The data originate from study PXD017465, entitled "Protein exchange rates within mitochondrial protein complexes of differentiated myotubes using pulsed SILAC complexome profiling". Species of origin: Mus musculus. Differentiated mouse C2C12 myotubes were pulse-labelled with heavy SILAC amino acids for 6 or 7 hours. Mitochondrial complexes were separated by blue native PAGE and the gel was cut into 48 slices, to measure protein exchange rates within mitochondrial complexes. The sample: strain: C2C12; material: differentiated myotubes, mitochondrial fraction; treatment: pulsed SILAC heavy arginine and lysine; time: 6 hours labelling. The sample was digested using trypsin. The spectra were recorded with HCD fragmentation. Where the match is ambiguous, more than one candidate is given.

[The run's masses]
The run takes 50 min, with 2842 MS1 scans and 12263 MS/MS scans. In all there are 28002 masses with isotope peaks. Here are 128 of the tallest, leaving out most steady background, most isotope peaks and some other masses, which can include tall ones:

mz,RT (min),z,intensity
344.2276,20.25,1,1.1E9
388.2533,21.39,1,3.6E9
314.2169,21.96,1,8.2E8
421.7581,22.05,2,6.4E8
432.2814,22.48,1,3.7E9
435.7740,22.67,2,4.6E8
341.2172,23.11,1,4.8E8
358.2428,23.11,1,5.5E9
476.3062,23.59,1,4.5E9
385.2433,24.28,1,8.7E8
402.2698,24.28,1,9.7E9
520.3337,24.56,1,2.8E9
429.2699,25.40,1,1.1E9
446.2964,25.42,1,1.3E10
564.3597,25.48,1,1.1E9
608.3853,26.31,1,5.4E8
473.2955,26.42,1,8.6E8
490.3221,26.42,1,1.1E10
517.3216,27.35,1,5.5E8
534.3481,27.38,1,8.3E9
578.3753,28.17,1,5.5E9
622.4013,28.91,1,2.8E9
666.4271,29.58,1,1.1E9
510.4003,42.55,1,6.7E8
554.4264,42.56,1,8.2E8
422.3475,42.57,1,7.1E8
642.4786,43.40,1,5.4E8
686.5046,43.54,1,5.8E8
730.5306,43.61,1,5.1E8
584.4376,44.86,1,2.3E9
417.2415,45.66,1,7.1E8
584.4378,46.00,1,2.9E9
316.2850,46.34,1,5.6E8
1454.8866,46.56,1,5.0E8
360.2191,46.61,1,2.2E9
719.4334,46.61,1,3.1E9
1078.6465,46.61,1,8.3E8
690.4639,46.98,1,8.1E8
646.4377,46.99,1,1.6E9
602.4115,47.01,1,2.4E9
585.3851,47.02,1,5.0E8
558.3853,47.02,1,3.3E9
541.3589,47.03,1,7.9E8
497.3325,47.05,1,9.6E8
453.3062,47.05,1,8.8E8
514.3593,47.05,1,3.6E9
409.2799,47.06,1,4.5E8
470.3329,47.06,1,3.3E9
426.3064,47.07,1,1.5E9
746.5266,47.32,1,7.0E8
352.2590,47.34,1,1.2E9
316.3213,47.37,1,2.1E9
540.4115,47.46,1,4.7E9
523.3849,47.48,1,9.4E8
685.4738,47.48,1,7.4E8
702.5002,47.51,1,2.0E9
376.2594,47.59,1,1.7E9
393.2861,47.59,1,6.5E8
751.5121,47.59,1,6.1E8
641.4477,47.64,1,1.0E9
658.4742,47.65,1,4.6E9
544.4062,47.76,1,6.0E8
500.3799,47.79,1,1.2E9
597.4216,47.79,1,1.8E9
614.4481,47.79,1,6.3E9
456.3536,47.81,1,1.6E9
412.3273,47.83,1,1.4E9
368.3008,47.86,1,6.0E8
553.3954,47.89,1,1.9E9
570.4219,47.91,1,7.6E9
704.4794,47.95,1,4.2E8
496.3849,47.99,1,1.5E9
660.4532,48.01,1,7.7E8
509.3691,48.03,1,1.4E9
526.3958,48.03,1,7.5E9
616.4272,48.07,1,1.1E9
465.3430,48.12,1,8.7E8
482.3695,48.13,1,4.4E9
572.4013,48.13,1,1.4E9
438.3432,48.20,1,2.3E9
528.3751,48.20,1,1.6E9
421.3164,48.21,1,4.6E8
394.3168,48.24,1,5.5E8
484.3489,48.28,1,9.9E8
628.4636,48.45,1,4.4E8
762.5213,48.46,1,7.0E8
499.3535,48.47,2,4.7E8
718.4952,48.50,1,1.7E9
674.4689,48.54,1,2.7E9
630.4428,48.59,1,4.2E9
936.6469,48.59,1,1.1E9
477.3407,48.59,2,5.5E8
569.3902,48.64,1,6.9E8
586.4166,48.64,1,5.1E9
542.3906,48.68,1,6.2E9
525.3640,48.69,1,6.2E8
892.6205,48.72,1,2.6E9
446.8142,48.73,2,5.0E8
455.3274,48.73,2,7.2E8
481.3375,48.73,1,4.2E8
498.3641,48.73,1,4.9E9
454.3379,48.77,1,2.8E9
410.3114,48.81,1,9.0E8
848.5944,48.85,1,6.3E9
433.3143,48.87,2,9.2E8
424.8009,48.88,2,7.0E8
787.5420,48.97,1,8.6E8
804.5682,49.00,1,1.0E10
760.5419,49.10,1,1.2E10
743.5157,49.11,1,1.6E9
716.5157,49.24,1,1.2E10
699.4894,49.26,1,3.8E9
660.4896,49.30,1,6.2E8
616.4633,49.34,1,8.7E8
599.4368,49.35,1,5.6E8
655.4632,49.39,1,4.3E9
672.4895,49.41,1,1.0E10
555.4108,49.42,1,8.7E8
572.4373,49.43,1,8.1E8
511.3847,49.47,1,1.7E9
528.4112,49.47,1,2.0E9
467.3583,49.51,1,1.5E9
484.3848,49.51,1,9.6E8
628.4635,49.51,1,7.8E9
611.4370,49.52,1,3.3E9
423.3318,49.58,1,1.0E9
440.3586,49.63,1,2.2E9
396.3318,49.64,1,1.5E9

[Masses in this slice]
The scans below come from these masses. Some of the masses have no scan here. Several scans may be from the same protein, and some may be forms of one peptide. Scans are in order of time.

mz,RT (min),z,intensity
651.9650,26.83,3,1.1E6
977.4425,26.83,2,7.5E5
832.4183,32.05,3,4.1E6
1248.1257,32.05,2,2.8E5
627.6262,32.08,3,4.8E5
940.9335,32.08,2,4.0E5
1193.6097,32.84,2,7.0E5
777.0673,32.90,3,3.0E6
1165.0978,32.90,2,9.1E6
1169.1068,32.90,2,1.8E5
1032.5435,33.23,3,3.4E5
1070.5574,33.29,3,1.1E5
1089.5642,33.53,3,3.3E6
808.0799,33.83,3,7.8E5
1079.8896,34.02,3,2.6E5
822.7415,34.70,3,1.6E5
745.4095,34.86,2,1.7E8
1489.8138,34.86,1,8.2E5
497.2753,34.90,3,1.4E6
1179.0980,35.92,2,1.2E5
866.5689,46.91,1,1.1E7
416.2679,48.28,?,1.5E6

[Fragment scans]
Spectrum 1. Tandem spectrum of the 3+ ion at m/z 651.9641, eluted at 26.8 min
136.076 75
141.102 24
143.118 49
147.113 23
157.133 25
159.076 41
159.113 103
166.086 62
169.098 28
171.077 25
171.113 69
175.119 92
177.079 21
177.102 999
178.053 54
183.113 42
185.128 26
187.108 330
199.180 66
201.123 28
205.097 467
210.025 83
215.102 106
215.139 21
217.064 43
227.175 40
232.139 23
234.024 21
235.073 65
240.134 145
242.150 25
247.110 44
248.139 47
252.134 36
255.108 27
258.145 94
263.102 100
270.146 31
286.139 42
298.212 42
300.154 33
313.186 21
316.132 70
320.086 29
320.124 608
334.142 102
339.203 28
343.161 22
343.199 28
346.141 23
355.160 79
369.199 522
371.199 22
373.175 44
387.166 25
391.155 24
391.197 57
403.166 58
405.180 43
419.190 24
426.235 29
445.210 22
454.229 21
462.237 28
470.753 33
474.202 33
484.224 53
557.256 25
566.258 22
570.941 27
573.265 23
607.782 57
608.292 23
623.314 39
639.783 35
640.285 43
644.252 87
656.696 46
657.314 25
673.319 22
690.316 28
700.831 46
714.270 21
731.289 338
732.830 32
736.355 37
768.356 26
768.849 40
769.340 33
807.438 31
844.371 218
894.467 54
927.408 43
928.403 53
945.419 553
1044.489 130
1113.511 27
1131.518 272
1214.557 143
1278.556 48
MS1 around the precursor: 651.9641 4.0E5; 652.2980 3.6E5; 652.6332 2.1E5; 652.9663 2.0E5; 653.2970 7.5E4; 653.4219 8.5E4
Leading candidate: GFDVASVM(+15.99)SVTLSC(+57.02)DH(+57.02)R
Probability: 75%
Lower-ranked matches: none of these, 25%
Source protein: Dihydrolipoyllysine-residue acetyltransferase component of pyruvate dehydrogenase complex, mitochondrial (Dlat, Q8BMF4), if the peptide is right
Peak assignments: a2 (177.102) | b3 (320.124) | y7 (945.419) | y2 (369.199) | b2 (205.097) | y5 (731.289) | int(SV) (187.108) | y9 (1131.518) | y6 (844.371) | int(VAS-H2O) (240.134) | y10-CH4SO (1214.557) | y8 (1044.489) | int(DV) (215.102) | int(SV-CO) (159.113) | int(SVM(+15.99)) (334.142) | int(FD) (263.102) | int(VAS) (258.145) | y1 (175.119) | y4 (644.252) | int(SVM(+15.99)-H2O) (316.132) | int(VA) (171.113) | int(M(+15.99)S) (235.073) | y10-CH4SO++ (607.782) | a4 (391.197) | y3 (484.224) | int(VA-CO) (143.118) | y10 (1278.556) | y12-CH4SO++ (700.831) | int(VM(+15.99)) (247.110) | int(M(+15.99)S-H2O) (217.064) | int(ASVM(+15.99)) (405.180) | y7-H2O (927.408) | y10++ iso1 (640.285) | int(DVA) (286.139) | int(VT-H2O) (183.113) | int(AS) (159.076) | y13-CH4SO++ (736.355) | y10++ (639.783) | y12++ (732.830) | int(SV-H2O) (169.098) | int(VT) (201.123) | y9-H2O (1113.511) | y13++ (768.356) | y9-H2O++ (557.256) | b4 (419.190) | y9++ (566.258) | int(TL) (215.139)

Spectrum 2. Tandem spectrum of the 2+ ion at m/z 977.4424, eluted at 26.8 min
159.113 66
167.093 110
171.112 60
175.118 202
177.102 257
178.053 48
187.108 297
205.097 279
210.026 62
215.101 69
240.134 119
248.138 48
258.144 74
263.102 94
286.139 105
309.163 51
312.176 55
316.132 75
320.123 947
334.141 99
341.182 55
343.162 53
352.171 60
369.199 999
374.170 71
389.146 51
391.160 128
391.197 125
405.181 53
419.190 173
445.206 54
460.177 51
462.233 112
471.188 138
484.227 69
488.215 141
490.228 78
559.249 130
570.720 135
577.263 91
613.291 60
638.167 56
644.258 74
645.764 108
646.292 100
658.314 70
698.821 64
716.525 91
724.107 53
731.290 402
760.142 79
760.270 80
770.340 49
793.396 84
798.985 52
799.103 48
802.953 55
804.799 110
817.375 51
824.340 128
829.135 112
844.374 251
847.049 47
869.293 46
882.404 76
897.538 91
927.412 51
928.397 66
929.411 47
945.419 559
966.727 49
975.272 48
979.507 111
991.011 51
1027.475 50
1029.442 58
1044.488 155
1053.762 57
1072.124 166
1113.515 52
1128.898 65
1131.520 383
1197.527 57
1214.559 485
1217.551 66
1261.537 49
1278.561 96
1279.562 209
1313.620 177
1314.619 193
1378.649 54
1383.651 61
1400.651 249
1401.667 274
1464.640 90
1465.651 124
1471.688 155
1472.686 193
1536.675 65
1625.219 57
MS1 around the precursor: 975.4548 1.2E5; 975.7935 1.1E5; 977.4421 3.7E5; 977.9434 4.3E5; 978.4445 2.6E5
Leading candidate: GFDVASVM(+15.99)SVTLSC(+57.02)DH(+57.02)R
Probability: 75%
Lower-ranked matches: none of these, 25%
Source protein: Dihydrolipoyllysine-residue acetyltransferase component of pyruvate dehydrogenase complex, mitochondrial (Dlat, Q8BMF4), if the peptide is right
Peak assignments: y2 (369.199) | b3 (320.123) | y7 (945.419) | y10-CH4SO (1214.559) | y5 (731.290) | y9 (1131.520) | int(SV) (187.108) | b2 (205.097) | y12-CH4SO iso1 (1401.667) | a2 (177.102) | y6 (844.374) | y12-CH4SO (1400.651) | y1 (175.118) | y11-CH4SO iso1 (1314.619) | y13-CH4SO iso1 (1472.686) | y11-CH4SO (1313.620) | b4 (419.190) | y8 (1044.488) | y13-CH4SO (1471.688) | b6-H2O (559.249) | a4 (391.197) | y12 iso1 (1465.651) | int(VAS-H2O) (240.134) | a5 (462.233) | int(DVA) (286.139) | int(SVM(+15.99)) (334.141) | y10 (1278.561) | int(FD) (263.102) | b6 (577.263) | y12 (1464.640) | b5 (490.228) | int(SVM(+15.99)-H2O) (316.132) | int(VAS) (258.144) | y4 (644.258) | b7-H2O (658.314) | int(DV) (215.101) | y3 (484.227) | int(SV-CO) (159.113) | y7-NH3 (928.397) | int(VA) (171.112) | y2-NH3 (352.171) | int(ASVM(+15.99)) (405.181) | y9-H2O (1113.515) | y7-H2O (927.412) | y10-NH3 (1261.537)

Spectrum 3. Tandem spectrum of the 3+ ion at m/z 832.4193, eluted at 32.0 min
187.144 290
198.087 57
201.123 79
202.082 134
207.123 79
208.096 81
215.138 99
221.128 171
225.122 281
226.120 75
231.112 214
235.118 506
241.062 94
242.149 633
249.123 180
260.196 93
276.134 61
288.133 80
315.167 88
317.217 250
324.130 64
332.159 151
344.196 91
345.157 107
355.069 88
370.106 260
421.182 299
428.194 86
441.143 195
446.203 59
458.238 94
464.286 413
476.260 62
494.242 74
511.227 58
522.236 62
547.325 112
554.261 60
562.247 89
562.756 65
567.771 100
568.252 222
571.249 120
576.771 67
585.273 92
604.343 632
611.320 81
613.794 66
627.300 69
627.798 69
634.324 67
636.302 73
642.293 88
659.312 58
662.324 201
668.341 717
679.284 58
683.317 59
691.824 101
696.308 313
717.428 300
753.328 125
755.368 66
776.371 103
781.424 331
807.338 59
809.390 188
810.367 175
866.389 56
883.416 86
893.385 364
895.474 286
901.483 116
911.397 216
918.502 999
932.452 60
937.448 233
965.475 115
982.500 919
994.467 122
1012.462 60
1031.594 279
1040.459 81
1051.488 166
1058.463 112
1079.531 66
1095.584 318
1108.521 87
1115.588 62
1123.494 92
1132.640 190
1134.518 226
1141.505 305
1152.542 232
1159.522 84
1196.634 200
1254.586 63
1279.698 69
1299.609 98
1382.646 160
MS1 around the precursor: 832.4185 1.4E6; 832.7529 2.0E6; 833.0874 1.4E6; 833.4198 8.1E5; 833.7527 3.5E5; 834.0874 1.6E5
Leading candidate: LQPHE(+57.02)FQGGTFTISNLGM(+15.99)FGIK
Probability: 65%
Lower-ranked matches: LQPH(+57.02)EFQGGTFTISNLGM(+15.99)FGIK, 10%; none of these, 25%
Source protein: Dihydrolipoyllysine-residue acetyltransferase component of pyruvate dehydrogenase complex, mitochondrial (Dlat, Q8BMF4), if the peptide is right
Peak assignments, taking the likeliest candidate: y9-CH4SO (918.502) | y9 (982.500) | y6 (668.341) | b2 (242.149) | y6-CH4SO (604.343) | y4 (464.286) | y7 (781.424) | y10 (1095.584) | int(PHE(+57.02)FQ) (696.308) | y7-CH4SO (717.428) | int(PHE(+57.02)) (421.182) | y8 (895.474) | b2-NH3 (225.122) | y3 (317.217) | b7 (937.448) | b10 (1152.542) | int(PHE(+57.02)F) (568.252) | b5 (662.324) | y11 (1196.634) | y11-CH4SO (1132.640) | b6 (809.390) | b9 (1051.488) | b12-H2O (1382.646) | int(PHE(+57.02)FQG) (753.328) | b8 (994.467) | y9-NH3 (965.475) | y5-CH4SO (547.325) | b12-H2O++ (691.824) | b10-H2O++ (567.771) | b11 (1299.609) | y2 (260.196) | int(ISN) (315.167) | y5 (611.320) | y12-CH4SO (1279.698) | a5 (634.324) | b10++ (576.771) | b4 (476.260)

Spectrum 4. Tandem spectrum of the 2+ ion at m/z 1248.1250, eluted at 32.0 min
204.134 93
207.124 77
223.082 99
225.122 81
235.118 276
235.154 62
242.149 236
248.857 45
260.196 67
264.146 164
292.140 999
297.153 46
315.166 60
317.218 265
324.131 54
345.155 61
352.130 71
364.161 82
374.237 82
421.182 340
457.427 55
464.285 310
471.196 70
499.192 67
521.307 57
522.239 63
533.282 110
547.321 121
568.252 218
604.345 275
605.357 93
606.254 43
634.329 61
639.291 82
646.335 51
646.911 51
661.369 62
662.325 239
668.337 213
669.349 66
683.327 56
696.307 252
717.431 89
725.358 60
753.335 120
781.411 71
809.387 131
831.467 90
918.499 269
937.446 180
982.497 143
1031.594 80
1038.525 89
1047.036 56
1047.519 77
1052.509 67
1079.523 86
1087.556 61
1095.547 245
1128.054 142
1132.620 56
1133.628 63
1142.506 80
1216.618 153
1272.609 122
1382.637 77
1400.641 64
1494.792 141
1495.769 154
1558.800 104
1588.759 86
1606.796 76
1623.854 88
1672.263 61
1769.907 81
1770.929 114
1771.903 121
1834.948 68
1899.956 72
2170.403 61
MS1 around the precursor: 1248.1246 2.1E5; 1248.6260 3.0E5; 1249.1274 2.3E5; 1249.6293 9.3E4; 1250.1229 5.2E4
Leading candidate: LQPH(+57.02)EFQGGTFTISNLGM(+15.99)FGIK
Probability: 65%
Lower-ranked matches: LQPHE(+57.02)FQGGTFTISNLGM(+15.99)FGIK, 5%; none of these, 30%
Source protein: Dihydrolipoyllysine-residue acetyltransferase component of pyruvate dehydrogenase complex, mitochondrial (Dlat, Q8BMF4), if the peptide is right
Peak assignments, taking the likeliest candidate: int(PH(+57.02)E) (421.182) | y4 (464.285) | y6-CH4SO (604.345) | y9-CH4SO (918.499) | y3 (317.218) | int(PH(+57.02)EFQ) (696.307) | b5 (662.325) | b2 (242.149) | int(PH(+57.02)EF) (568.252) | y6 (668.337) | b7 (937.446) | y9 (982.497) | y15-CH4SO (1494.792) | b6 (809.387) | y5-CH4SO (547.321) | b4 (533.282) | y15 (1558.800) | y8-CH4SO (831.467) | y7-CH4SO (717.431) | b2-NH3 (225.122) | y17-CH4SO (1769.907) | b12-H2O (1382.637) | int(GM(+15.99)F) (352.130) | int(H(+57.02)EF) (471.196) | y2 (260.196) | b12 (1400.641) | a5 (634.329) | int(ISN) (315.166) | int(ISN-H2O) (297.153)

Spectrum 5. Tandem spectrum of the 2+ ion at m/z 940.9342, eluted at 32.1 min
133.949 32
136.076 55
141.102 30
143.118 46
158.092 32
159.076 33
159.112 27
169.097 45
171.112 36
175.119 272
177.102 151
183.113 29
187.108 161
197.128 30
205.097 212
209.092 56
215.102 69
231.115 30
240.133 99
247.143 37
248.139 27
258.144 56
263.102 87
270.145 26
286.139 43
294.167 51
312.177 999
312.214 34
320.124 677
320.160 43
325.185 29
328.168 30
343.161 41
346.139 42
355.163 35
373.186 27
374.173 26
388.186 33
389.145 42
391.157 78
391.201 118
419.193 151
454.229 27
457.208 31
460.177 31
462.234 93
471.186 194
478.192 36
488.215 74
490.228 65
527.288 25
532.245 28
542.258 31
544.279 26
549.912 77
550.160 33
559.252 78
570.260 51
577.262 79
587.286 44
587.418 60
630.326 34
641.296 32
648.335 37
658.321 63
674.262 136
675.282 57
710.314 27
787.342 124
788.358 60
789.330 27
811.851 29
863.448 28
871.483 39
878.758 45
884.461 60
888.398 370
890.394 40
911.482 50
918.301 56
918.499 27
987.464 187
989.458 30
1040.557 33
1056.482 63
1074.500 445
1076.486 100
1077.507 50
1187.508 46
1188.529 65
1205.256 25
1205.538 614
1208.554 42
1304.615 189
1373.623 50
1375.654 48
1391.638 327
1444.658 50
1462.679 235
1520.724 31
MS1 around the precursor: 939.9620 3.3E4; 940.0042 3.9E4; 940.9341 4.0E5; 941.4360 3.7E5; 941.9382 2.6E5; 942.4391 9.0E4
Leading candidate: GFDVASVMSVTLSC(+57.02)DHR
Probability: 99%
Source protein: Dihydrolipoyllysine-residue acetyltransferase component of pyruvate dehydrogenase complex, mitochondrial (Dlat, Q8BMF4)
Peak assignments: y2 (312.177) | b3 (320.124) | y10 (1205.538) | y9 (1074.500) | y7 (888.398) | y12 (1391.638) | y1 (175.119) | y13 (1462.679) | b2 (205.097) | y11 (1304.615) | y8 (987.464) | int(SV) (187.108) | b4 (419.193) | a2 (177.102) | y5 (674.262) | y6 (787.342) | int(VAS-H2O) (240.133) | a5 (462.234) | int(FD) (263.102) | b6 (577.262) | b6-H2O (559.252) | int(DV) (215.102) | b5 (490.228) | y9-H2O (1056.482) | b7-H2O (658.321) | int(VAS) (258.144) | y2-H2O (294.167) | y13-H2O (1444.658) | y12-H2O (1373.623) | int(VA-CO) (143.118) | int(SV-H2O) (169.097) | int(DVA) (286.139) | int(VA) (171.112) | int(AS) (159.076) | y1-NH3 (158.092) | int(VM) (231.115) | int(SV-CO) (159.112)

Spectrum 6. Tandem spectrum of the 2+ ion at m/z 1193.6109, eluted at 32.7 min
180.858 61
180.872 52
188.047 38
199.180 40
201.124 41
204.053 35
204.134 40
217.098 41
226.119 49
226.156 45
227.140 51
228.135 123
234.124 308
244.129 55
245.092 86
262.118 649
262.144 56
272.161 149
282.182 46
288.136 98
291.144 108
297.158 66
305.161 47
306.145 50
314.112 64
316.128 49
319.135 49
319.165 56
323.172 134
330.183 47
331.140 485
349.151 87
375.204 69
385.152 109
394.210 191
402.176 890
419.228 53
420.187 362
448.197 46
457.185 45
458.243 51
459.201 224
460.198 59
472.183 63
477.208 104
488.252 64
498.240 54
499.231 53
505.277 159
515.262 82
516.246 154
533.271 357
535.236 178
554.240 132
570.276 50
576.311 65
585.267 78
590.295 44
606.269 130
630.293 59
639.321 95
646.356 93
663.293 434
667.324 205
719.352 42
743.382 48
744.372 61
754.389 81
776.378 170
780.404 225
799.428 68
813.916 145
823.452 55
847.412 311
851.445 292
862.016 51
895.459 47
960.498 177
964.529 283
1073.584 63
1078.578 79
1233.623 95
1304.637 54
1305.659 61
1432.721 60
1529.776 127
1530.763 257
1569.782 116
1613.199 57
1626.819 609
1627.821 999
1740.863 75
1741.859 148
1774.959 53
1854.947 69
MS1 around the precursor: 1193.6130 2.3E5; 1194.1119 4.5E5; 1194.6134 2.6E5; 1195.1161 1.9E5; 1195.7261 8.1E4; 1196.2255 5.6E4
Leading candidate: NFSAIINPPQAC(+57.02)ILAIGASE(+57.02)DK
Probability: 50%
Lower-ranked matches: NFSAIINPPQAC(+57.02)ILAIGASED(+57.02)K, 20%; NFSAIINPPQAC(+57.02)ILAIGASEDK(+57.02), 5%; none of these, 25%
Source protein: Dihydrolipoyllysine-residue acetyltransferase component of pyruvate dehydrogenase complex, mitochondrial (Dlat, Q8BMF4), if the peptide is right
Peak assignments, taking the likeliest candidate: y15 iso1 (1627.821) | b4-H2O (402.176) | b2 (262.118) | y15 (1626.819) | b3-H2O (331.140) | y6 (663.293) | b4 (420.187) | b5 (533.271) | y8 (847.412) | a2 (234.124) | int(PPQAC(+57.02)I) (667.324) | int(PPQA) (394.210) | y4 (535.236) | y9 (960.498) | y7 (776.378) | a5 (505.277) | b5-NH3 (516.246) | int(SAI) (272.161) | y16 iso1 (1741.859) | y15++ (813.916) | int(PPQ) (323.172) | int(PPQAC(+57.02)) (554.240) | y5 (606.269) | y14 (1529.776) | int(IN) (228.135) | int(FSA-H2O) (288.136) | y11 (1233.623) | b6 (646.356) | b3 (349.151) | b2-NH3 (245.092) | b5-H2O (515.262) | y16 (1740.863) | int(PQA) (297.158) | y10 (1073.584) | y13 (1432.721) | y2 (262.144) | y2-H2O (244.129) | y12 (1304.637) | int(FSAI) (419.228) | int(AC(+57.02)IL) (458.243) | int(FSA) (306.145) | int(PQ) (226.119) | b7-NH3 (743.382) | y3 (448.197) | int(PQAC(+57.02)) (457.185)

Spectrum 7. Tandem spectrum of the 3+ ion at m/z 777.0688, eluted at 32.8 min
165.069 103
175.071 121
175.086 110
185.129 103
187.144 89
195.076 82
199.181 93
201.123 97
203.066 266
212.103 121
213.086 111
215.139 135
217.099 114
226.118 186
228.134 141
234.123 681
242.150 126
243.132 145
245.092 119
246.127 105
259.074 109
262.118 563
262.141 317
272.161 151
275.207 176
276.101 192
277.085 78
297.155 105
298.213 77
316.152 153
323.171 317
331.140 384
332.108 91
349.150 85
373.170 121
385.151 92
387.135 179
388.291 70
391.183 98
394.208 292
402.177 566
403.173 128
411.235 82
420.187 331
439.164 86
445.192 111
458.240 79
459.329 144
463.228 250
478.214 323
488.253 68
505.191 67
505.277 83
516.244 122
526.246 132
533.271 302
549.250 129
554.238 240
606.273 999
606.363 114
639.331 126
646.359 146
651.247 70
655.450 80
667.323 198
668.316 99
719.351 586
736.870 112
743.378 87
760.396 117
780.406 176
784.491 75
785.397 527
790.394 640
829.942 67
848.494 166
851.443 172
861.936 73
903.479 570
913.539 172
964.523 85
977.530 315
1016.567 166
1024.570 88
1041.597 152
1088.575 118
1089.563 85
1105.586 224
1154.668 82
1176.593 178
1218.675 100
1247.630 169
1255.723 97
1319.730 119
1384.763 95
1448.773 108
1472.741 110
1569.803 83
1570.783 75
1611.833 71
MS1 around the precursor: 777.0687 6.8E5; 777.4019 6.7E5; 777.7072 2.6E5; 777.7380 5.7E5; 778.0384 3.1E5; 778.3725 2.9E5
Leading candidate: NFSAIINPPQAC(+57.02)ILAIGASEDK
Probability: 99%
Source protein: Dihydrolipoyllysine-residue acetyltransferase component of pyruvate dehydrogenase complex, mitochondrial (Dlat, Q8BMF4)
Peak assignments: y6 (606.273) | a2 (234.123) | y8 (790.394) | y7 (719.351) | y9 (903.479) | b4-H2O (402.177) | b2 (262.118) | y15++ (785.397) | b3-H2O (331.140) | b4 (420.187) | y4 (478.214) | y2 (262.141) | int(PPQ) (323.171) | b5 (533.271) | int(PPQA) (394.208) | int(PPQAC(+57.02)) (554.238) | int(PPQAC(+57.02)I) (667.323) | int(PQ) (226.118) | y11 (1176.593) | y12 (1247.630) | y10 (1016.567) | int(SAI) (272.161) | b6 (646.359) | int(IN) (228.134) | y5 (549.250) | int(AIG) (242.150) | b5-NH3 (516.244) | y3-H2O (373.170) | int(NP) (212.103) | b2-NH3 (245.092) | b7 (760.396) | y14++ (736.870) | y14 (1472.741) | int(PQA) (297.155) | int(AI) (185.129) | y3 (391.183) | int(SED) (332.108) | b7-NH3 (743.378) | b3 (349.150) | y15 (1569.803) | a5 (505.277) | int(AC(+57.02)IL) (458.240) | int(AII) (298.213)
Probably mixed in: SDLEM(+15.99)QYETLQEELM(+15.99)ALKK (3+), giving b2 (203.066) | y2 (275.207) | b3 (316.152) | y3 (388.291) | b4 (445.192) | y4 (459.329) | y5 (606.363) | y7 (848.494) | y8 (977.530) | y9 (1105.586) | y10 (1218.675) | y11 (1319.730) | y12 (1448.773) | y13 (1611.833)

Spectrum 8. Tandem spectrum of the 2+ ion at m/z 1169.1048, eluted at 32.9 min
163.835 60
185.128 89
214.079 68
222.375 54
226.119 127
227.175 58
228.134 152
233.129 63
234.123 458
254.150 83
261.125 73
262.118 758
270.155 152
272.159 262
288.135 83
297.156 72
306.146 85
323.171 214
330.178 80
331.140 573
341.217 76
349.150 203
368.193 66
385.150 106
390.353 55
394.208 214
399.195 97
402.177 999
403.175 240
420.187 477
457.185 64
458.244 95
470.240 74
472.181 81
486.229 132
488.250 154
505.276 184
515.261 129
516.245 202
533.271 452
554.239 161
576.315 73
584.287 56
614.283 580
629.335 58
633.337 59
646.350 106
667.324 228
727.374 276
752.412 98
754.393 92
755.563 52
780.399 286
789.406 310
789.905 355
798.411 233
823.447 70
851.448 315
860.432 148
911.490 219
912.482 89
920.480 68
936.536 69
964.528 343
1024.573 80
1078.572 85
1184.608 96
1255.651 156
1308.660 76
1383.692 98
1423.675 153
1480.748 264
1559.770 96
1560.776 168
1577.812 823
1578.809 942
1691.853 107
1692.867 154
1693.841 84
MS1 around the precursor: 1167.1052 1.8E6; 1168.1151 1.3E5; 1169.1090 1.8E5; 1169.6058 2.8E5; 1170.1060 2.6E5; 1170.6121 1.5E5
Against scan 7, the neutral mass is about 8.01 Da heavier. Recurring here: scan 7's b2, b3, b4, b5 and b6. Shifted by that mass: scan 7's y2 to 270.155, y3 to 399.195, y4 to 486.229, y6 to 614.283, y7 to 727.374.
Leading candidate: NFSAIINPPQAC(+57.02)ILAIGASEDK(+8.01)
Probability: 99%
Source protein: Dihydrolipoyllysine-residue acetyltransferase component of pyruvate dehydrogenase complex, mitochondrial (Dlat, Q8BMF4)
Peak assignments: b4-H2O (402.177) | y15 iso1 (1578.809) | y15 (1577.812) | b2 (262.118) | y6 (614.283) | b3-H2O (331.140) | b4 (420.187) | a2 (234.123) | b5 (533.271) | y15++ iso1 (789.905) | y15++ (789.406) | y8-H2O (780.399) | y7 (727.374) | y14 (1480.748) | int(SAI) (272.159) | y8 (798.411) | int(PPQAC(+57.02)I) (667.324) | y9 (911.490) | int(PPQ) (323.171) | int(PPQA) (394.208) | b3 (349.150) | b5-NH3 (516.245) | a5 (505.276) | y15-NH3 (1560.776) | int(PPQAC(+57.02)) (554.239) | y12 (1255.651) | y16 iso1 (1692.867) | int(IN) (228.134) | y2 (270.155) | y4 (486.229) | b5-H2O (515.261) | int(PQ) (226.119) | y16 (1691.853) | b6 (646.350) | y13 (1383.692) | y3 (399.195) | y11 (1184.608) | y15-H2O (1559.770) | int(AC(+57.02)IL) (458.244) | int(AI) (185.128) | int(FSA) (306.146) | int(FSA-H2O) (288.135) | int(SAI-H2O) (254.150) | y10 (1024.573) | int(IIN) (341.217) | int(PQA) (297.156) | int(PQAC(+57.02)) (457.185) | int(II) (227.175) | b6-NH3 (629.335) | y11-NH3++ (584.287)

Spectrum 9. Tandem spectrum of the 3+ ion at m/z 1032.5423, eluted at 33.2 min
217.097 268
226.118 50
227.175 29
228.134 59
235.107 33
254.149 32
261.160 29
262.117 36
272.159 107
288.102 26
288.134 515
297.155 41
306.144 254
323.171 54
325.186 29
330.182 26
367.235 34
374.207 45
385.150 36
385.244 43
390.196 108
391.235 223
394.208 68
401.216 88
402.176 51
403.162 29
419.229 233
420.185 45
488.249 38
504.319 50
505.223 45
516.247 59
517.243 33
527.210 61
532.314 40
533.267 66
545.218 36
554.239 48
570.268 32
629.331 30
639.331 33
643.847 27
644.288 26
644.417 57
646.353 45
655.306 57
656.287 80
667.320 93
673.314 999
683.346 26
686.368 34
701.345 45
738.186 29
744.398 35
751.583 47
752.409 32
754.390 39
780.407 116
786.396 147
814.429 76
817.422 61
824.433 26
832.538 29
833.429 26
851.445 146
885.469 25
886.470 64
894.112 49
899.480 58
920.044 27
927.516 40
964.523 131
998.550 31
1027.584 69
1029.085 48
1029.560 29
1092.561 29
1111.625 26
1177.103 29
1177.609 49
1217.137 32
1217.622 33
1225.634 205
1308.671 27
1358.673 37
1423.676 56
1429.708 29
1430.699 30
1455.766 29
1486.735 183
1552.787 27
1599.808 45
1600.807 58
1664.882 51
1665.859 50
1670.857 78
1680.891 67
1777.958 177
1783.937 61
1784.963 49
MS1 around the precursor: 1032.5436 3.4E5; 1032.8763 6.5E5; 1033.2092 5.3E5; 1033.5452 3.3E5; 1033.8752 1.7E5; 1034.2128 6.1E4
Leading candidate: FSAIINPPQAC(+57.02)ILAIGASEDKLIPADNEK
Probability: 99%
Source protein: Dihydrolipoyllysine-residue acetyltransferase component of pyruvate dehydrogenase complex, mitochondrial (Dlat, Q8BMF4)
Peak assignments: y6 (673.314) | b3-H2O (288.134) | b2-H2O (217.097) | b3 (306.144) | b4 (419.229) | a4 (391.235) | y23++ (1225.634) | y14 (1486.735) | y7 (786.396) | y3 (390.196) | int(SAI) (272.159) | int(PPQAC(+57.02)I) (667.320) | b4-H2O (401.216) | y6-NH3 (656.287) | y16 (1670.857) | y9 (1027.584) | int(PPQA) (394.208) | int(PADNE) (527.210) | y17 (1783.937) | int(IN) (228.134) | y8 (899.480) | y15 iso1 (1600.807) | y6-H2O (655.306) | int(PPQ) (323.171) | a5 (504.319) | int(PQ) (226.118) | y22++ iso1 (1177.609) | int(PPQAC(+57.02)) (554.239) | y4 (505.223) | b6 (646.353) | y15 (1599.808) | int(SAII) (385.244) | int(PQA) (297.155) | b5 (532.314) | y12 (1358.673) | b2 (235.107) | int(PQAC(+57.02)I) (570.268) | int(SAI-H2O) (254.149) | b6-NH3 (629.331) | int(II) (227.175) | y22++ (1177.103) | y13 (1429.708) | int(INP) (325.186)

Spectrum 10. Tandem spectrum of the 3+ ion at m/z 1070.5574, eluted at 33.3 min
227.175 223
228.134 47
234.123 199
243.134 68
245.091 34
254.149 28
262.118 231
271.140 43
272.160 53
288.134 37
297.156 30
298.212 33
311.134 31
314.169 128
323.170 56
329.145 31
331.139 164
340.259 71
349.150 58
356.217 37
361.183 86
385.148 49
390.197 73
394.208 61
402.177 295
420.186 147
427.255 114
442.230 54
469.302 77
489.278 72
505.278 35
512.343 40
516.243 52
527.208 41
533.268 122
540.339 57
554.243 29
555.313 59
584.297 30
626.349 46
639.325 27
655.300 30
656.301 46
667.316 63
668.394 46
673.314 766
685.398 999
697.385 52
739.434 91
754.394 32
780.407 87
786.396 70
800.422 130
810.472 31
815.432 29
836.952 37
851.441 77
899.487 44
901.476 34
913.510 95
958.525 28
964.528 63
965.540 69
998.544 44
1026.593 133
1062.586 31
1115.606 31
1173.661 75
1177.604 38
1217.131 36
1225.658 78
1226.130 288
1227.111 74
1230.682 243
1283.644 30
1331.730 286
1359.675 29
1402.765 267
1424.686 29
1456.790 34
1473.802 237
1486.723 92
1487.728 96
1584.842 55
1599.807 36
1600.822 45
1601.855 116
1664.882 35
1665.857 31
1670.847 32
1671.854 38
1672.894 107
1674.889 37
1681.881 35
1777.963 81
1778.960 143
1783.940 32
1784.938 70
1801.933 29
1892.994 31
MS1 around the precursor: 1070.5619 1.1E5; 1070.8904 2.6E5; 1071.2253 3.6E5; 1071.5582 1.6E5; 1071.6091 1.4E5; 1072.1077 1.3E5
Compared with scan 9, this peptide measures about 114.05 Da heavier. Shared peaks include that scan's y6, y7, y8, y14, y15, y16, y17 and y23++. Shifted by that mass: scan 9's b2 to 349.150 (b3 here), b3 to 420.186 (b4 here), b4 to 533.268 (b5 here).
Leading candidate: NFSAIINPPQAC(+57.02)ILAIGASEDKLIPADNEK
Probability: 90%
Source protein: Dihydrolipoyllysine-residue acetyltransferase component of pyruvate dehydrogenase complex, mitochondrial (Dlat, Q8BMF4)
Peak assignments: y6 (673.314) | b4-H2O (402.177) | b2 (262.118) | a2 (234.123) | b3-H2O (331.139) | b4 (420.186) | y15++ (800.422) | b5 (533.268) | y14 iso1 (1487.728) | y14 (1486.723) | y23++ (1225.658) | y3 (390.197) | y7 (786.396) | int(PPQA) (394.208) | b3 (349.150) | int(PPQ) (323.170) | int(SAI) (272.160) | b5-NH3 (516.243) | y6-NH3 (656.301) | y15 iso1 (1600.822) | y8 (899.487) | int(PADNE) (527.208) | y16 iso1 (1671.854) | y23-NH3++ (1217.131) | y15 (1599.807) | y9-H2O++ (505.278) | b2-NH3 (245.091) | int(AII) (298.212) | y16 (1670.847) | y17 (1783.940) | y6-H2O (655.300) | int(PQA) (297.156) | int(SAI-H2O) (254.149)

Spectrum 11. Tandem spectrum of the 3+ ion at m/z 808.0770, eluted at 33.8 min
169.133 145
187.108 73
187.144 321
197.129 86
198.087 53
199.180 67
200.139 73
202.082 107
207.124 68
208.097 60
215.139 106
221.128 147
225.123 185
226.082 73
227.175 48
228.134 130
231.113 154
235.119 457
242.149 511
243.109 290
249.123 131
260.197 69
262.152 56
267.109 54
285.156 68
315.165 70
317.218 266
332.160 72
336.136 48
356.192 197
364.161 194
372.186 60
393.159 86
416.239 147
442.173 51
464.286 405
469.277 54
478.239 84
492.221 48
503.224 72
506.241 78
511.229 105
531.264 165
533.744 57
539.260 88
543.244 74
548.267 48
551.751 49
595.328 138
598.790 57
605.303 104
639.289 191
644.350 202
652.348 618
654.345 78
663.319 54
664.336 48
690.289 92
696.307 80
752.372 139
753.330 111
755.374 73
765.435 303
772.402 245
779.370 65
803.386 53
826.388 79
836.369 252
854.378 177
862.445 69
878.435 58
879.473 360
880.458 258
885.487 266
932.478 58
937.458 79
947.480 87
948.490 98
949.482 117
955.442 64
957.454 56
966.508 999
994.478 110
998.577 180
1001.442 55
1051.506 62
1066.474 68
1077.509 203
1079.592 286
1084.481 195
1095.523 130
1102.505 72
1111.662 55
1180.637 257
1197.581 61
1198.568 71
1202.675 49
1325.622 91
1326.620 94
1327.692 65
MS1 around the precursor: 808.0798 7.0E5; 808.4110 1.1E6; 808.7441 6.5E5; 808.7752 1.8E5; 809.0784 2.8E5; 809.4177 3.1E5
Leading candidate: LQPHEFQGGTFTISNLGMFGIK
Probability: 99%
Source protein: Dihydrolipoyllysine-residue acetyltransferase component of pyruvate dehydrogenase complex, mitochondrial (Dlat, Q8BMF4)
Peak assignments: y9 (966.508) | y6 (652.348) | b2 (242.149) | int(PH) (235.119) | y4 (464.286) | y8 (879.473) | int(TI-CO) (187.144) | y7 (765.435) | int(QGG) (243.109) | y10 (1079.592) | y3 (317.218) | y11 (1180.637) | b10-H2O (1077.509) | int(PHE) (364.161) | int(PHEFQ) (639.289) | b2-NH3 (225.123) | int(TF-H2O) (231.113) | int(TF-CO) (221.128) | b6 (752.372) | y5 (595.328) | int(TF) (249.123) | b10 (1095.523) | int(NL) (228.134) | y9-NH3 (949.482) | b9 (994.478) | int(SN) (202.082) | int(TI) (215.139) | int(PHEF) (511.229) | b5 (605.303) | y9-H2O (948.490) | b12-NH3 (1326.620) | b12-H2O (1325.622) | b10-H2O++ (539.260) | int(GMFG) (393.159) | int(TI-H2O) (197.129) | int(PHEFQG) (696.307) | b8 (937.458) | int(NL-CO) (200.139) | int(ISN) (315.165) | y2 (260.197) | y8-NH3 (862.445) | int(PH-CO) (207.124) | int(NLG) (285.156) | y12 (1327.692) | int(SNLG) (372.186) | int(HE) (267.109) | b12-H2O++ (663.319) | int(QPHE) (492.221) | int(GMF) (336.136) | b10++ (548.267)

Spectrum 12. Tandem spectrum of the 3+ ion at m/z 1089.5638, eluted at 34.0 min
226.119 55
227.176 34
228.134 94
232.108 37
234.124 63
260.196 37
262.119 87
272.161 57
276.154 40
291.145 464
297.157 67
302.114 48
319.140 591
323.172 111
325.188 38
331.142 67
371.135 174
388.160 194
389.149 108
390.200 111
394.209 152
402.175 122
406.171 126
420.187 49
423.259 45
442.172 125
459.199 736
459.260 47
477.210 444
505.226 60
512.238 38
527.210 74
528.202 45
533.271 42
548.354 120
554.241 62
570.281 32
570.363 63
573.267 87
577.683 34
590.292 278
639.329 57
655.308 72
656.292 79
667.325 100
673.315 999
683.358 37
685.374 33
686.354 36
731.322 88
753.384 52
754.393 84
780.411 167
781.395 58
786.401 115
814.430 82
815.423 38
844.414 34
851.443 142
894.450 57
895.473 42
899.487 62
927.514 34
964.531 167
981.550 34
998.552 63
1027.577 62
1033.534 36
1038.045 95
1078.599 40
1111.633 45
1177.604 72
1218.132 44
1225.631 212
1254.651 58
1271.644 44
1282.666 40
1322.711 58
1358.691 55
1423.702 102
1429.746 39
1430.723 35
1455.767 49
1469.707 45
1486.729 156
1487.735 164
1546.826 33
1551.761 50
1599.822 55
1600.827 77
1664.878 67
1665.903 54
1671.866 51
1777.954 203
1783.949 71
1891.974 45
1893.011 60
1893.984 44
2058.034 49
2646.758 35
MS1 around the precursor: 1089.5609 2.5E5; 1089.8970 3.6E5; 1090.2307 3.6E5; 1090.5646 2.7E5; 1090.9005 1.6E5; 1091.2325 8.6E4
Against scan 10, this peptide measures about 57.02 Da heavier. The peaks in common include scan 10's y3, y6, y7, y8, y14, y15, y17 and y23++. Moved by the same mass: scan 10's b2 to 319.140, b3 to 406.171, b4 to 477.210, b5 to 590.292.
Leading candidate: (+57.02)-NFSAIINPPQAC(+57.02)ILAIGASEDKLIPADNEK
Probability: 70%
Lower-ranked matches: none of these, 30%
Source protein: Dihydrolipoyllysine-residue acetyltransferase component of pyruvate dehydrogenase complex, mitochondrial (Dlat, Q8BMF4), if the peptide is right
Peak assignments: y6 (673.315) | b4-H2O (459.199) | b2 (319.140) | a2 (291.145) | b4 (477.210) | b5 (590.292) | y23++ (1225.631) | b3-H2O (388.160) | b28-NH3++ (1487.735) | y14 (1486.729) | int(PPQA) (394.209) | b3 (406.171) | y7 (786.401) | y3 (390.200) | int(PPQ) (323.172) | b3-NH3 (389.149) | int(PPQAC(+57.02)I) (667.325) | int(IN) (228.134) | b5-NH3 (573.267) | y6-NH3 (656.292) | y15 iso1 (1600.827) | int(PADNE) (527.210) | y6-H2O (655.308) | y17 (1783.949) | int(PQA) (297.157) | y8 (899.487) | int(PPQAC(+57.02)) (554.241) | y9 (1027.577) | y4 (505.226) | int(SAI) (272.161) | y15 (1599.822) | int(PQ) (226.119) | y12 (1358.691) | b29-H2O++ (1551.761) | b2-NH3 (302.114) | b18-NH3 (1891.974) | y14-NH3 (1469.707) | y11 (1271.644) | y24++ (1282.666) | y2 (276.154) | int(INP) (325.188) | int(PQAC(+57.02)IL) (683.358) | b6-NH3 (686.354) | b27-NH3++ (1430.723) | int(II) (227.176) | b6-H2O (685.374)

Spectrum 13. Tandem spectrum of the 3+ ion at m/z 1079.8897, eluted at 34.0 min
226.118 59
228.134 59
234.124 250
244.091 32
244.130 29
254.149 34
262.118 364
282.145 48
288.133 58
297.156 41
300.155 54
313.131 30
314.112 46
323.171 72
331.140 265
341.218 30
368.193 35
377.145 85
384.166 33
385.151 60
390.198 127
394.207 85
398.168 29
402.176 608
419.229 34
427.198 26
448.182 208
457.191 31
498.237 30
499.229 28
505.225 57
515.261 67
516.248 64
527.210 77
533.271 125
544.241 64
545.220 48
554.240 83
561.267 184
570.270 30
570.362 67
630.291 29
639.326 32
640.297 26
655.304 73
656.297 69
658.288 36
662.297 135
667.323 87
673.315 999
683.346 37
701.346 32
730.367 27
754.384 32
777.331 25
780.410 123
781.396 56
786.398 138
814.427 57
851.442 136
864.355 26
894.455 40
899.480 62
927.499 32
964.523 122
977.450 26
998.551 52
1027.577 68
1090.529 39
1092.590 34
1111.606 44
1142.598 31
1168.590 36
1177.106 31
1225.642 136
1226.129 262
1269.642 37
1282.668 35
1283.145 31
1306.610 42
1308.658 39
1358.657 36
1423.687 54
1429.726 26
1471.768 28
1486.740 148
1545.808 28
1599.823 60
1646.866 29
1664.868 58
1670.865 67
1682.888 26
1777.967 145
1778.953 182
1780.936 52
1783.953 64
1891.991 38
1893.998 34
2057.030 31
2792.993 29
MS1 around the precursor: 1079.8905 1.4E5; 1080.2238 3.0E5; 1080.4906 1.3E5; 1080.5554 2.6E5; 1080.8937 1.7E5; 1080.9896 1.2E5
Against scan 10, this peptide measures about 28.00 Da heavier. The peaks in common include scan 10's y6, y7, y8, y14, y15, y16, y17 and y23++. Moved by the same mass: scan 10's b3 to 377.145, b4 to 448.182, b5 to 561.267.
Leading candidate: NFS(+27.99)AIINPPQAC(+57.02)ILAIGASEDKLIPADNEK
Probability: 70%
Lower-ranked matches: none of these, 30%
Source protein: Dihydrolipoyllysine-residue acetyltransferase component of pyruvate dehydrogenase complex, mitochondrial (Dlat, Q8BMF4), if the peptide is right
Peak assignments: y6 (673.315) | b2 (262.118) | a2 (234.124) | b4 (448.182) | b5 (561.267) | y14 (1486.740) | y7 (786.398) | y23++ (1225.642) | y3 (390.198) | a5 (533.271) | int(PPQAC(+57.02)I) (667.323) | b3 (377.145) | int(PPQA) (394.207) | int(PPQAC(+57.02)) (554.240) | int(PADNE) (527.210) | y6-H2O (655.304) | int(PPQ) (323.171) | y9 (1027.577) | y16 (1670.865) | b5-NH3 (544.241) | y17 (1783.953) | y8 (899.480) | y15 (1599.823) | int(IN) (228.134) | int(PQ) (226.118) | y4 (505.225) | int(S(+27.99)AI) (300.155) | int(S(+27.99)AI-H2O) (282.145) | int(PQA) (297.156) | y22-NH3++ (1168.590) | y24++ (1282.668) | int(NE) (244.091) | y22++ (1177.106) | y10 (1142.598) | int(IIN) (341.218) | int(PQAC(+57.02)I) (570.270) | int(DK) (244.130) | int(PADN) (398.168) | y13 (1429.726)

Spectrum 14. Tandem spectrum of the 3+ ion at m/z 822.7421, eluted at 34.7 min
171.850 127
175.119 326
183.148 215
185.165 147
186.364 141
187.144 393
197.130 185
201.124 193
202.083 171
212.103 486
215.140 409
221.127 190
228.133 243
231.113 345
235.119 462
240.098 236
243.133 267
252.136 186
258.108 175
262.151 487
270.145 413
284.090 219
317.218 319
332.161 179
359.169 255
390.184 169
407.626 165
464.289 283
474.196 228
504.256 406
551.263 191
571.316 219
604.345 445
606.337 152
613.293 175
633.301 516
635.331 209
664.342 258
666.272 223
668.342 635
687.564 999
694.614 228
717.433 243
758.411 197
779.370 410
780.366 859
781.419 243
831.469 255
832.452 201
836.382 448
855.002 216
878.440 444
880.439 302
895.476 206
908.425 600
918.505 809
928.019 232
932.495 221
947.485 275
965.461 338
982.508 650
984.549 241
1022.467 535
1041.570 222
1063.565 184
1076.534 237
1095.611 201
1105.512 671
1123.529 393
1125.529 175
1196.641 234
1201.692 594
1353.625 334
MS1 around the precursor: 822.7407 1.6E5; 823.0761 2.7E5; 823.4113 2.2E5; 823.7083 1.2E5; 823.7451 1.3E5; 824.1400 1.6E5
Leading candidate: (+27.99)-LQPHEFQGGTFTISNLGM(+15.99)FGIK
Probability: 85%
Lower-ranked matches: none of these, 15%
Source protein: Dihydrolipoyllysine-residue acetyltransferase component of pyruvate dehydrogenase complex, mitochondrial (Dlat, Q8BMF4)
Peak assignments: b6 (780.366) | y9-CH4SO (918.505) | b10-H2O (1105.512) | y9 (982.508) | y6 (668.342) | b7 (908.425) | b9 (1022.467) | b5 (633.301) | y6-CH4SO (604.345) | y8-NH3 (878.440) | b2 (270.145) | b4 (504.256) | b10 (1123.529) | b8 (965.461) | b12-H2O (1353.625) | y3 (317.218) | y4 (464.289) | y8-CH4SO (831.469) | y7 (781.419) | y7-CH4SO (717.433) | y11 (1196.641) | y8 (895.476) | b2-H2O (252.136)

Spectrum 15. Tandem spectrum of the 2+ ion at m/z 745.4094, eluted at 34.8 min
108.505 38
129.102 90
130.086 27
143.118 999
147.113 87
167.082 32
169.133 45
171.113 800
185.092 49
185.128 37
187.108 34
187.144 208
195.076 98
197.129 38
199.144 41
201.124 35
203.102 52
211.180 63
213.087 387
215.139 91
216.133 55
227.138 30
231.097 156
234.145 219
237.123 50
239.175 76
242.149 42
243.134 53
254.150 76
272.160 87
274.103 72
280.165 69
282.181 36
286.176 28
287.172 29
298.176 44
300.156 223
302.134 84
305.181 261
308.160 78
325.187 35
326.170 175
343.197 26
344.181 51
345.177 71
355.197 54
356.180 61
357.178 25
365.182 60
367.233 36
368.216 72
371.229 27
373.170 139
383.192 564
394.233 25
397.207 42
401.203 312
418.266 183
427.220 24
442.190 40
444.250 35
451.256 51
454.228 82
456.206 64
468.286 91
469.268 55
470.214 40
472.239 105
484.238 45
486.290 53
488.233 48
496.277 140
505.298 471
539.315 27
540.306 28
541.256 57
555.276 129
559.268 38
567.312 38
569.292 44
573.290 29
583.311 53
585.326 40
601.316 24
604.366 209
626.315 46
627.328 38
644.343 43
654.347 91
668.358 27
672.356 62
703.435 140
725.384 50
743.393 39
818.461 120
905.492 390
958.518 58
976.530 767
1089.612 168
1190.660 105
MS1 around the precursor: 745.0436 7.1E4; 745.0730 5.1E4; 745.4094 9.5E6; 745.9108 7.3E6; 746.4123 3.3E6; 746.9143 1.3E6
Leading candidate: GLETIASDVVSLASK
Probability: 99%
Source protein: Dihydrolipoyllysine-residue acetyltransferase component of pyruvate dehydrogenase complex, mitochondrial (Dlat, Q8BMF4)
Peak assignments: a2 (143.118) | b2 (171.113) | y10 (976.530) | b4-H2O (383.192) | y5 (505.298) | y9 (905.492) | int(ET-H2O) (213.087) | b4 (401.203) | y3 (305.181) | b3 (300.156) | y2 (234.145) | y6 (604.366) | int(TI-CO) (187.144) | y4 (418.266) | int(LET-H2O) (326.170) | y11 (1089.612) | int(ET) (231.097) | b5-H2O (496.277) | y7 (703.435) | int(ASDV) (373.170) | y8 (818.461) | y12 (1190.660) | b7-H2O (654.347) | int(TI) (215.139) | y1-H2O (129.102) | a3 (272.160) | y1 (147.113) | int(SDV) (302.134) | int(ASD) (274.103) | b7 (672.356) | y10-H2O (958.518) | y2-H2O (216.133) | int(LE) (243.134) | int(ET-CO) (203.102) | int(LET) (344.181) | int(VV) (199.144) | b6 (585.326) | int(TI-H2O) (197.129) | b6-H2O (567.312) | int(IA) (185.128) | int(SL) (201.124) | int(VS) (187.108) | y3-H2O (287.172) | int(TIA) (286.176) | y1-NH3 (130.086) | int(VSLA) (371.229)

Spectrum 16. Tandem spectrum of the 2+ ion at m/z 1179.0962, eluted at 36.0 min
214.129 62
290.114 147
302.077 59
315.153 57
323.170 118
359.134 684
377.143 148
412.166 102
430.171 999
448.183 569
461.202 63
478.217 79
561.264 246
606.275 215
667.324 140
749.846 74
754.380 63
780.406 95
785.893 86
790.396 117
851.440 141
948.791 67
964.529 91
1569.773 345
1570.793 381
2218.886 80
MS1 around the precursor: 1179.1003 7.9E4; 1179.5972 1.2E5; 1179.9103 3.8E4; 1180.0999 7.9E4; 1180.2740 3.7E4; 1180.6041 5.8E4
Leading candidate: (+27.99)-NFSAIINPPQAC(+57.02)ILAIGASEDK
Probability: 40%
Lower-ranked matches: none of these, 60%
Source protein: Dihydrolipoyllysine-residue acetyltransferase component of pyruvate dehydrogenase complex, mitochondrial (Dlat, Q8BMF4), if the peptide is right
Peak assignments: b4-H2O (430.171) | b3-H2O (359.134) | b4 (448.183) | y15 (1569.773) | b5 (561.264) | y6 (606.275) | b3 (377.143) | b2 (290.114) | int(PPQAC(+57.02)I) (667.324) | int(PPQ) (323.170) | y8 (790.396) | y4 (478.217)

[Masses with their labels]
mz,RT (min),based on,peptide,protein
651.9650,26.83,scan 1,GFDVASVM(+15.99)SVTLSC(+57.02)DH(+57.02)R (uncertain),"Dlat, if the peptide is right"
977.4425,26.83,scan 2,GFDVASVM(+15.99)SVTLSC(+57.02)DH(+57.02)R (uncertain),"Dlat, if the peptide is right"
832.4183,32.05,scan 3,LQPHE(+57.02)FQGGTFTISNLGM(+15.99)FGIK (uncertain),"Dlat, if the peptide is right"
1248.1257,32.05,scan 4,LQPH(+57.02)EFQGGTFTISNLGM(+15.99)FGIK (uncertain),"Dlat, if the peptide is right"
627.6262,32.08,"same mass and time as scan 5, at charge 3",GFDVASVMSVTLSC(+57.02)DHR,Dlat
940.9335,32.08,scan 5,GFDVASVMSVTLSC(+57.02)DHR,Dlat
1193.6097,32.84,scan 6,NFSAIINPPQAC(+57.02)ILAIGASE(+57.02)DK (only a guess),"Dlat, if the peptide is right"
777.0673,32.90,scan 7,NFSAIINPPQAC(+57.02)ILAIGASEDK,Dlat
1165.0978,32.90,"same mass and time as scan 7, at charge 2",NFSAIINPPQAC(+57.02)ILAIGASEDK,Dlat
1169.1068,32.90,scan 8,NFSAIINPPQAC(+57.02)ILAIGASEDK(+8.01),Dlat
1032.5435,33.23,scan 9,FSAIINPPQAC(+57.02)ILAIGASEDKLIPADNEK,Dlat
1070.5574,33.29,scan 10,NFSAIINPPQAC(+57.02)ILAIGASEDKLIPADNEK,Dlat
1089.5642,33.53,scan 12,(+57.02)-NFSAIINPPQAC(+57.02)ILAIGASEDKLIPADNEK (uncertain),"Dlat, if the peptide is right"
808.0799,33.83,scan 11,LQPHEFQGGTFTISNLGMFGIK,Dlat
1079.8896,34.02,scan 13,NFS(+27.99)AIINPPQAC(+57.02)ILAIGASEDKLIPADNEK (uncertain),"Dlat, if the peptide is right"
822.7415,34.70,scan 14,(+27.99)-LQPHEFQGGTFTISNLGM(+15.99)FGIK,Dlat
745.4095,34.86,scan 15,GLETIASDVVSLASK,Dlat
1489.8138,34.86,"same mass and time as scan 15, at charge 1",GLETIASDVVSLASK,Dlat
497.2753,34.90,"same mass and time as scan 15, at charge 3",GLETIASDVVSLASK,Dlat
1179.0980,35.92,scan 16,(+27.99)-NFSAIINPPQAC(+57.02)ILAIGASEDK (only a guess),"Dlat, if the peptide is right"
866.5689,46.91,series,"probably an ethoxylated polymer, one of a series 44.026 Da apart in neutral mass",-
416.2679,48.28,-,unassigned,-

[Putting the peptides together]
- Scans 5, 7, 8, 9, 10, 11, 14 and 15: 6 peptides of Dihydrolipoyllysine-residue acetyltransferase component of pyruvate dehydrogenase complex, mitochondrial (Dlat, Q8BMF4). These scans cover residues 528-542 and 548-616 of its 642 residues. Scans 1, 2, 3, 4, 6, 12, 13 and 16 may belong here too.